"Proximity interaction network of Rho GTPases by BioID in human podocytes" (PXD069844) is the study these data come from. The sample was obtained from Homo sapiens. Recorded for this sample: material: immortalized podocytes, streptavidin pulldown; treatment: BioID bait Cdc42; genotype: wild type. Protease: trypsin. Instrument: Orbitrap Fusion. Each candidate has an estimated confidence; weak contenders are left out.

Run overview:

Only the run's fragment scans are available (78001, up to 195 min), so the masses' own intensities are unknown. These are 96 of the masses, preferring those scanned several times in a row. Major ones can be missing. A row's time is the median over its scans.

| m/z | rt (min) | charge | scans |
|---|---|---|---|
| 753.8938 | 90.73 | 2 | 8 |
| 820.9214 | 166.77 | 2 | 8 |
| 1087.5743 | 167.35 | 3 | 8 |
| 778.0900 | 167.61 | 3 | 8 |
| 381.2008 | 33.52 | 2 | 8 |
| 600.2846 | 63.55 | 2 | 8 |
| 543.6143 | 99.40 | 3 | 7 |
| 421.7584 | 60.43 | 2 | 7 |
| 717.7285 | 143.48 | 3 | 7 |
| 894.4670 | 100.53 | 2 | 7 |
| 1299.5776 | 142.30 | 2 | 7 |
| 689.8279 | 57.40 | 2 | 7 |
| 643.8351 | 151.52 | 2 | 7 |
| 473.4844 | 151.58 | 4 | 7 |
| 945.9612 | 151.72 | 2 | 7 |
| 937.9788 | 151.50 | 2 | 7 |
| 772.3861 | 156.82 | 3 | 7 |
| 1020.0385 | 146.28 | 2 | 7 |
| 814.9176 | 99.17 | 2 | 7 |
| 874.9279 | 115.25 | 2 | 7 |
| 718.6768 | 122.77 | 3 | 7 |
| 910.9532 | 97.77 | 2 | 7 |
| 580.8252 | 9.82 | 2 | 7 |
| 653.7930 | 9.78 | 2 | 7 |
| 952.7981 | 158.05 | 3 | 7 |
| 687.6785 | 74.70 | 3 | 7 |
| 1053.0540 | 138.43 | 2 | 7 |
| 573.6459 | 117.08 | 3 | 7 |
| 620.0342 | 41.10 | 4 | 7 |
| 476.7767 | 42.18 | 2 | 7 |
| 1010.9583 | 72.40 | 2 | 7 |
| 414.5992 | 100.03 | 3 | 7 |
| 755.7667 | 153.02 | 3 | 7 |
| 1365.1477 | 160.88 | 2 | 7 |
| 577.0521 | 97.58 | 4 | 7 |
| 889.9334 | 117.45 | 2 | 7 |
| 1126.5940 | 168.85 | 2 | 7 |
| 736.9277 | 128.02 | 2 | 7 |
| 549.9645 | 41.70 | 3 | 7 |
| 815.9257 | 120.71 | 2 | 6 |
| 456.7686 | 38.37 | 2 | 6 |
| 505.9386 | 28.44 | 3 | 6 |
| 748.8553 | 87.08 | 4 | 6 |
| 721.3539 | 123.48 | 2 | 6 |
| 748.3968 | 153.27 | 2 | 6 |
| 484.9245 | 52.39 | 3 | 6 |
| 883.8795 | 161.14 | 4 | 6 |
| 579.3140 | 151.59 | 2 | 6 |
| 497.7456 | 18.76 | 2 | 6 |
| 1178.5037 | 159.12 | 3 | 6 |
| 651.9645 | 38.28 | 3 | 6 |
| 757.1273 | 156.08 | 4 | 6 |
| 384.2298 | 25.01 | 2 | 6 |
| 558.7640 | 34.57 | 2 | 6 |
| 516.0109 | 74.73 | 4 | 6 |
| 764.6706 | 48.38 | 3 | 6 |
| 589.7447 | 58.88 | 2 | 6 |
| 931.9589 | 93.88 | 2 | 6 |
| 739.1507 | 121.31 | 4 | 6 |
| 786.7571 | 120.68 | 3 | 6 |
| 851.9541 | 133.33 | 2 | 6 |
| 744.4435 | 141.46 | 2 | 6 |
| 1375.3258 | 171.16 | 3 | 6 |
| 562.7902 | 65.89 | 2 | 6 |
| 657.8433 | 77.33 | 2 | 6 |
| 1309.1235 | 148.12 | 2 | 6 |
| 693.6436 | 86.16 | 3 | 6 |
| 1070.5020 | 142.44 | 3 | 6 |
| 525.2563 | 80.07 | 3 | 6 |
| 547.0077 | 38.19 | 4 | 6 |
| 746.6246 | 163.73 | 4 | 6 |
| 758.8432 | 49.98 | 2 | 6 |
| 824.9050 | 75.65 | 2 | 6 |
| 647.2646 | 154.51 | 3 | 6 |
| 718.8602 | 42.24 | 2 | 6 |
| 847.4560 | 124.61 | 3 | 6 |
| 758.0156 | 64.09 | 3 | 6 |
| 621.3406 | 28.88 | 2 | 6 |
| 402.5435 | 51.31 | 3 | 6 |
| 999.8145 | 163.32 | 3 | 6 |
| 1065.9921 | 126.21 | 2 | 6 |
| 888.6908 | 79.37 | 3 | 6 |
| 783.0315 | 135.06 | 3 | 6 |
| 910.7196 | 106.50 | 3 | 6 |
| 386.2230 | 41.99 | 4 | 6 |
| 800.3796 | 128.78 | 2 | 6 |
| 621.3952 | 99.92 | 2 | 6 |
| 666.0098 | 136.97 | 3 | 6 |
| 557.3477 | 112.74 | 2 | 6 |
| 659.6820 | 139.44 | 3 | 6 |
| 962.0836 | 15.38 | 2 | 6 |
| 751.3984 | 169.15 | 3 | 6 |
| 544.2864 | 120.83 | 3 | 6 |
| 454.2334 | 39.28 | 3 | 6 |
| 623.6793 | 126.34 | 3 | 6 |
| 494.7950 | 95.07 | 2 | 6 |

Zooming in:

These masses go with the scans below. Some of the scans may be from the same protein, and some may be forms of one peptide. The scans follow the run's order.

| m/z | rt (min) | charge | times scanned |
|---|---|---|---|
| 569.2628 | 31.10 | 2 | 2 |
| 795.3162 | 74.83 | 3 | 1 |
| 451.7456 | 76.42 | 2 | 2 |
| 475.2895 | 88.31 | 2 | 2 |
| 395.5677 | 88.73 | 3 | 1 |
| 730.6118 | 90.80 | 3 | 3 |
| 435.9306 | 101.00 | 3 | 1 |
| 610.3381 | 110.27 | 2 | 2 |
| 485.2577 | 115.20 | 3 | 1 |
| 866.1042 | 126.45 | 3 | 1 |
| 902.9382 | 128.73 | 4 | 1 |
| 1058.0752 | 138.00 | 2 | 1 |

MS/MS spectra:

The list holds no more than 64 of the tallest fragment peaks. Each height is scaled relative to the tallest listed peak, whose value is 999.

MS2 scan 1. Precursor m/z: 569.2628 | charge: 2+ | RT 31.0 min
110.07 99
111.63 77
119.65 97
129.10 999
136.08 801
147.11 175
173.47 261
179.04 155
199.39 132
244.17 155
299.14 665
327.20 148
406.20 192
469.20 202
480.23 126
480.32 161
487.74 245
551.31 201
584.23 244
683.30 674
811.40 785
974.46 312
Top hit: YYKVDENGK + a sodium ion in place of a proton (+21.982 Da) (site open), fairly confident
Assigned peaks: y1-H2O 129.10, imm. Y 136.08, y1 147.11, a2 299.14, y7 2+ 406.20, y4 469.20, y8 2+ 487.74, y5 584.23, y6 683.30, y7 811.40, y8 974.46

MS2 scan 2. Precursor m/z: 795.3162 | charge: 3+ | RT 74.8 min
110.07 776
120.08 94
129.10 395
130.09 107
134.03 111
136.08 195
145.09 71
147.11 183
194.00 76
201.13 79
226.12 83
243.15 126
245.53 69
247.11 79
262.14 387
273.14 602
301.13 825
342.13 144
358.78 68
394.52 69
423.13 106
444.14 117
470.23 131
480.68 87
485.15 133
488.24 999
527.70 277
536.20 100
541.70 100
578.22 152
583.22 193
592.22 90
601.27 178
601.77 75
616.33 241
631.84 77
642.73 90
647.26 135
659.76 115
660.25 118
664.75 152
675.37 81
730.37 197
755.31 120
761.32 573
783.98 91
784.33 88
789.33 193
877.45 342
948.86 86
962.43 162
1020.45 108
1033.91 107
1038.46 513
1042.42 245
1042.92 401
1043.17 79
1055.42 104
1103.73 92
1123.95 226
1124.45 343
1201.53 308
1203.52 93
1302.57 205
Top hit: HYC(+58.01)GKC(+58.01)C(+58.01)LTYC(+58.01)FNKPEDK, confident
Assigned peaks: imm. H 110.07, imm. F 120.08, y1-H2O 129.10, y1-NH3 130.09, imm. Y 136.08, y1 147.11, int NK 243.15, y2 262.14, a2 273.14, b2 301.13, int PED 342.13, b3-H2O 444.14, y4-H2O 470.23, b7 2+ 485.15, y4 488.24, b8 2+ 541.70, b9-H2O 2+ 583.22, b9 2+ 592.22, y9 2+ 601.27, y5 616.33, b5 647.26, b10-H2O 2+ 664.75, y6 730.37, precursor-H2O 3+ 789.33, y7 877.45, b14 2+ 948.86, y8-H2O 1020.45, y16-NH3 2+ 1033.91, y8 1038.46, y16 2+ 1042.42, y16 2+ isotope 1042.92, y17 2+ 1123.95, y17 2+ isotope 1124.45, y9 1201.53, y10 1302.57

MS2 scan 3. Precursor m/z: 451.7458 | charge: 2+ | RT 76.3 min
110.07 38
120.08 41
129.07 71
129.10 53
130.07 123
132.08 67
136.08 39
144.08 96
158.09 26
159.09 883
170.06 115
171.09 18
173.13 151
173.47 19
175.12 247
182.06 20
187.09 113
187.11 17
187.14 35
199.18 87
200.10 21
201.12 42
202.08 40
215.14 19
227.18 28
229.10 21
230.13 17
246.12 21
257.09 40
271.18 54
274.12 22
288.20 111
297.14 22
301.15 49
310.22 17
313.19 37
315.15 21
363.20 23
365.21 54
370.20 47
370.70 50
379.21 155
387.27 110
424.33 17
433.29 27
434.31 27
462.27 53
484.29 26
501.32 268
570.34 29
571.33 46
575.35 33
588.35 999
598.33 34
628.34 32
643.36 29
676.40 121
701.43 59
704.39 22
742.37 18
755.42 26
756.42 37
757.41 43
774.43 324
Top hit: GAWSNVLR, confident
Assigned peaks: b2 129.07, y1-NH3 158.09, imm. W 159.09, y1 175.12, int SN 202.08, int WS-CO 246.12, y2-NH3 271.18, int WS 274.12, y2 288.20, b3-H2O 297.14, int SNV 301.15, b3 315.15, y6-NH3 2+ 379.21, y3 387.27, y4-NH3 484.29, y4 501.32, y5-H2O 570.34, y5-NH3 571.33, y5 588.35, y6-H2O 756.42, y6-NH3 757.41, y6 774.43

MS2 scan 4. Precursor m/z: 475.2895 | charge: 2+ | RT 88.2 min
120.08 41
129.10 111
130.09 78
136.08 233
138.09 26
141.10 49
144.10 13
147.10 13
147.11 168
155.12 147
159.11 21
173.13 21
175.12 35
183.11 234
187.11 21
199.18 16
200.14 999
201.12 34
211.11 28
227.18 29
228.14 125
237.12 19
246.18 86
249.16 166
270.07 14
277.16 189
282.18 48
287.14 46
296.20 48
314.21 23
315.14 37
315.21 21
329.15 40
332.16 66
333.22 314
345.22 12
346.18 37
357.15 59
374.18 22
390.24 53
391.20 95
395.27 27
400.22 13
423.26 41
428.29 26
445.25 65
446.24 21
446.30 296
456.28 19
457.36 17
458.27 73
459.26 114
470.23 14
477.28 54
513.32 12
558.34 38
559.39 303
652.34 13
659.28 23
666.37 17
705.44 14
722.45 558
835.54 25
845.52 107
Top hit: NLYIISVK, confident
Assigned peaks: y1-H2O 129.10, y1-NH3 130.09, imm. Y 136.08, y1 147.11, int SV-CO 159.11, int IS-CO 173.13, int IS-H2O 183.11, int SV 187.11, int II-CO 199.18, a2 200.14, int IS 201.12, b2-NH3 211.11, int II 227.18, b2 228.14, y2 246.18, int LY-CO 249.16, int LY 277.16, int IIS-H2O 296.20, int IIS 314.21, y3-H2O 315.21, y3 333.22, b3-NH3 374.18, int LYI 390.24, b3 391.20, y4-H2O 428.29, y4 446.30, int YIIS 477.28, y5 559.39, y6 722.45, y7 835.54

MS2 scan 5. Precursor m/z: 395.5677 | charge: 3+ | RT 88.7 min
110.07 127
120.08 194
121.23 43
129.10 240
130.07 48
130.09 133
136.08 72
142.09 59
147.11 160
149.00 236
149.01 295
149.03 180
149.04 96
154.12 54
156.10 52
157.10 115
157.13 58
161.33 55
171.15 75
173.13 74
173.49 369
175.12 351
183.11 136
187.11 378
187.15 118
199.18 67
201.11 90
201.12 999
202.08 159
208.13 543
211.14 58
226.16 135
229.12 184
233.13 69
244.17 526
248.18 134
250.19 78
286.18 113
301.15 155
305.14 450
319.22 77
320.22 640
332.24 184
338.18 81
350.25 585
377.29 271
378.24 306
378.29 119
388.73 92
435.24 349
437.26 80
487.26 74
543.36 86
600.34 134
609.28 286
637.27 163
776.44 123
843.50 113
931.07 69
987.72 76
Top hit: DILDIGANILK, fairly confident
Assigned peaks: y1-H2O 129.10, y1-NH3 130.09, y1 147.11, y3 2+ 187.15, a2 201.12, b2 229.12, y4 2+ 244.17, y8 843.50

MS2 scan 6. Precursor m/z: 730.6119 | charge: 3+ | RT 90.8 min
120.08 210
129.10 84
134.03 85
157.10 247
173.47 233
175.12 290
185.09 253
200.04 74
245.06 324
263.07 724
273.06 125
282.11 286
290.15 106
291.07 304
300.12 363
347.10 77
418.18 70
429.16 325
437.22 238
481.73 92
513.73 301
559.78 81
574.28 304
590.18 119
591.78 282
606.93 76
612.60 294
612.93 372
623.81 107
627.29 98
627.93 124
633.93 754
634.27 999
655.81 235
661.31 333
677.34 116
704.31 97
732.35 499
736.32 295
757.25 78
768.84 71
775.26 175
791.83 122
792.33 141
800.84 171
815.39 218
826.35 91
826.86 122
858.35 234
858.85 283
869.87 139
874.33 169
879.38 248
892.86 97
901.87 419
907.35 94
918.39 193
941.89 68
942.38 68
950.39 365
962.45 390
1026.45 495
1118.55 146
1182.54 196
Top hit: EC(+58.01)PSDEC(+58.01)GAGVFM(+15.99)ASHFDR, confident
Assigned peaks: imm. F 120.08, int GV-CO 129.10, int GV 157.10, y1 175.12, int PS 185.09, a2 263.07, b2-H2O 273.06, int PSD-H2O 282.11, y2 290.15, b2 291.07, int PSD 300.12, int C(+58.01)GAG 347.10, int PSDE 429.16, y3 437.22, y8-CH4SO 2+ 481.73, y8 2+ 513.73, y10-CH4SO 2+ 559.78, y4 574.28, b5 590.18, y10 2+ 591.78, y12-CH4SO 2+ 623.81, y11 2+ 627.29, y17 3+ 633.93, y17 3+ isotope 634.27, y12 2+ 655.81, y5 661.31, y13-CH4SO 2+ 704.31, y6 732.35, y13 2+ 736.32, y14-CH4SO 2+ 768.84, y14-H2O 2+ 791.83, y14-H2O 2+ isotope 792.33, y14 2+ 800.84, y7-CH4SO 815.39, y15-CH4SO 2+ 826.35, y15-CH4SO 2+ isotope 826.86, y15 2+ 858.35, y15 2+ isotope 858.85, y16-CH4SO 2+ 869.87, y7 879.38, y16-H2O 2+ 892.86, y16 2+ 901.87, y17-CH4SO 2+ 918.39, y17 2+ 950.39, y8-CH4SO 962.45, y8 1026.45, y10-CH4SO 1118.55, y10 1182.54

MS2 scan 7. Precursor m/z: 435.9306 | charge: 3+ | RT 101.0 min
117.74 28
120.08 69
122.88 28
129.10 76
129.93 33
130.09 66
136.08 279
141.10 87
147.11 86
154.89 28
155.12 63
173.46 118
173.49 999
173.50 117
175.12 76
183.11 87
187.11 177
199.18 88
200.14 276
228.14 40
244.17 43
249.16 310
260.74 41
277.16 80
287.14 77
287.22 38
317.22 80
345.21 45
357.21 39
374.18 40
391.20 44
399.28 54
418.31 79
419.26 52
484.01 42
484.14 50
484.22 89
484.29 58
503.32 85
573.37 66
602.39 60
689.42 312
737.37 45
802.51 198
Against scan 4, the neutral mass is about 356.21 Da heavier. Shared peaks include scan 4's b2, b3 and y1. Shifted by that mass: scan 4's y2 to 602.39 (y5 here), y3 to 689.42 (y6 here), y4 to 802.51 (y7 here).
Top hit: NLYIISVK(+58.01)GIK, leaning
Assigned peaks: y1-H2O 129.10, y1-NH3 130.09, imm. Y 136.08, y1 147.11, a2 200.14, b2 228.14, y3 317.22, y6 2+ 345.21, b3-NH3 374.18, b3 391.20, y4 503.32, y5 602.39, y6 689.42, y7 802.51

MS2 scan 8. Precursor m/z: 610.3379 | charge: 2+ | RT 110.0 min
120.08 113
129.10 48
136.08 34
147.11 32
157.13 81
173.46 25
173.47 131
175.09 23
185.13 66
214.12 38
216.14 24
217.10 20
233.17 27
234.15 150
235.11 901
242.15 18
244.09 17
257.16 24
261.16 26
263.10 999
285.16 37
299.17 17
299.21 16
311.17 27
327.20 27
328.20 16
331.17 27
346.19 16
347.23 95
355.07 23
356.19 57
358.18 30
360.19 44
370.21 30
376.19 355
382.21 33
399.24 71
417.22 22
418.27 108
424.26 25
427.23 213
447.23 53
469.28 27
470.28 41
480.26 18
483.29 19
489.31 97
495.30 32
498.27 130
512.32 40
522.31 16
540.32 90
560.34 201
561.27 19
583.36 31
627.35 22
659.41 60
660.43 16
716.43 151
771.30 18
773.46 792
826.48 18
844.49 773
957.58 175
Top hit: DFLAGGVAAAISK, confident
Assigned peaks: imm. F 120.08, y1-H2O 129.10, y1 147.11, int LA-CO 157.13, int LA 185.13, int GGV 214.12, y2-H2O 216.14, int FL-CO 233.17, y2 234.15, a2 235.11, int LAG 242.15, int FL 261.16, b2 263.10, int AGGV 285.16, int LAGG 299.17, int AAAI 327.20, y3 347.23, b3-H2O 358.18, b3 376.19, y4 418.27, b4 447.23, y5 489.31, y6 560.34, b6 561.27, y7 659.41, y8 716.43, y9 773.46, y10-H2O 826.48, y10 844.49, y11 957.58

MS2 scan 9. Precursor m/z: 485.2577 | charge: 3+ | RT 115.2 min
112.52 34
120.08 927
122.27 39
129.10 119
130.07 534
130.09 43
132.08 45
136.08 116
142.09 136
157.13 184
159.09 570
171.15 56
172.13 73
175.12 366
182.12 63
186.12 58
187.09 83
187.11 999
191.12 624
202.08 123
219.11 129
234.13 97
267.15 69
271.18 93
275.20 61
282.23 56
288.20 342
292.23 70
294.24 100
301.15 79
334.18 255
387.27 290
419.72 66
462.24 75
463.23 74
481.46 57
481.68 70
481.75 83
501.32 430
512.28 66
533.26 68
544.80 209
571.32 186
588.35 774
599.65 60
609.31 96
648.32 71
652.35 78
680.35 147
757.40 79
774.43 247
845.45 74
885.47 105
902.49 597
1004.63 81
Against scan 3, the neutral mass is about 551.27 Da heavier. Shared peaks include that scan's y1, y2, y3, y4, y5 and y6. Moved by the same mass: that scan's b2 to 680.35 (b6 here).
Top hit: AFFK(+58.01)GAWSNVLR, leaning
Assigned peaks: imm. F 120.08, imm. W 159.09, y1 175.12, a2 191.12, int SN 202.08, b2 219.11, y2-NH3 271.18, y2 288.20, int SNV 301.15, int FK(+58.01) 334.18, y3 387.27, int FK(+58.01)GA 462.24, y4 501.32, y9 2+ 544.80, y5-NH3 571.32, y5 588.35, b5 609.31, a6 652.35, b6 680.35, y6-NH3 757.40, y6 774.43, y7 845.45, y8-NH3 885.47, y8 902.49

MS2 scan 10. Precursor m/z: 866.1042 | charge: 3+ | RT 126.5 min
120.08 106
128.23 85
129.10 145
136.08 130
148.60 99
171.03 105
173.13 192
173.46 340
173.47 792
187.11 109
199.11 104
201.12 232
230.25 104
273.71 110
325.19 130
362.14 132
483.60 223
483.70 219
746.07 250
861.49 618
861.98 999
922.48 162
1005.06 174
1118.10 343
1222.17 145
Top hit: SLC(+58.01)PETWPTWAGRPQDGVAVLVR, tentative
Assigned peaks: a2 173.13, b2 201.12, b3 362.14, y16 2+ 861.49, y16 2+ isotope 861.98, y18 2+ 1005.06, y20 2+ 1118.10

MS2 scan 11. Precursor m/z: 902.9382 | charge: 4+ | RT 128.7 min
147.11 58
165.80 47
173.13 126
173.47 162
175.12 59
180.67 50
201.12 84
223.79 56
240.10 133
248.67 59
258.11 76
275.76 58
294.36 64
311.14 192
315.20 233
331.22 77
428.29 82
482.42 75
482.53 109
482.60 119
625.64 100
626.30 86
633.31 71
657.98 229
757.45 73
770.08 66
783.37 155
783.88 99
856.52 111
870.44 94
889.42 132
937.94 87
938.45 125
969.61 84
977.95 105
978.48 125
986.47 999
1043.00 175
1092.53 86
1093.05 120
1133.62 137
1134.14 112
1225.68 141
Top hit: no confident match

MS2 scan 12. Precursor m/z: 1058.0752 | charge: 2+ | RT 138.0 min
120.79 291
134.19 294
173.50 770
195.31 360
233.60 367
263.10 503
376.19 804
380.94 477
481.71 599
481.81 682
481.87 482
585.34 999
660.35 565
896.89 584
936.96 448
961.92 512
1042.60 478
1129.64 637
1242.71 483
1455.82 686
Top hit: DFLAGGVAAAISK(+58.01)TAVAPIER, doubtful
Assigned peaks: b2 263.10, b3 376.19, y5 585.34, b7 660.35, y9 1042.60, y10 1129.64, y11 1242.71, y14 1455.82

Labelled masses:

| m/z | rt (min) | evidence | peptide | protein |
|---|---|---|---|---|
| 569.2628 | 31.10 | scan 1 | YYKVDENGK with a sodium ion in place of a proton (+21.982 Da); the site is not settled | RPS27A |
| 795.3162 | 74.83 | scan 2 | HYC(+58.01)GKC(+58.01)C(+58.01)LTYC(+58.01)FNKPEDK | RPS27A |
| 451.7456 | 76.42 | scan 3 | GAWSNVLR | SLC25A5 (or a close relative) |
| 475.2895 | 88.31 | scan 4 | NLYIISVK | RPL23 |
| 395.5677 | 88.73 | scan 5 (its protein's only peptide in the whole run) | DILDIGANILK | C6orf163 (rests on one peptide) |
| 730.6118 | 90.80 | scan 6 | EC(+58.01)PSDEC(+58.01)GAGVFM(+15.99)ASHFDR | RPS27A |
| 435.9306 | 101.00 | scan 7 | NLYIISVK(+58.01)GIK (uncertain) | RPL23, if the peptide is right |
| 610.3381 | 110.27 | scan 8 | DFLAGGVAAAISK | SLC25A5 |
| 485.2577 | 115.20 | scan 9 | AFFK(+58.01)GAWSNVLR (uncertain) | SLC25A5 (or a close relative), if the peptide is right |
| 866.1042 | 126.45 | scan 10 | SLC(+58.01)PETWPTWAGRPQDGVAVLVR (uncertain) | MYO1C, if the peptide is right |
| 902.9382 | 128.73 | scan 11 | unknown | - |
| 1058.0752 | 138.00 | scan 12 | DFLAGGVAAAISK(+58.01)TAVAPIER (only a guess) | SLC25A5, if the peptide is right |

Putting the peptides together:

- Scans 1, 2 and 6: 3 peptides of Ubiquitin-ribosomal protein eS31 fusion protein (RPS27A, P62979). These scans cover residues 105-113 and 120-156 of its 156 residues.
- Scans 3 and 8: 2 peptides of ADP/ATP translocase 2 (SLC25A5, P05141). These scans cover residues 11-23 and 273-280 of its 298 residues. 1 of the peptides could also come from a close relative. Scans 9 and 12 may belong here too.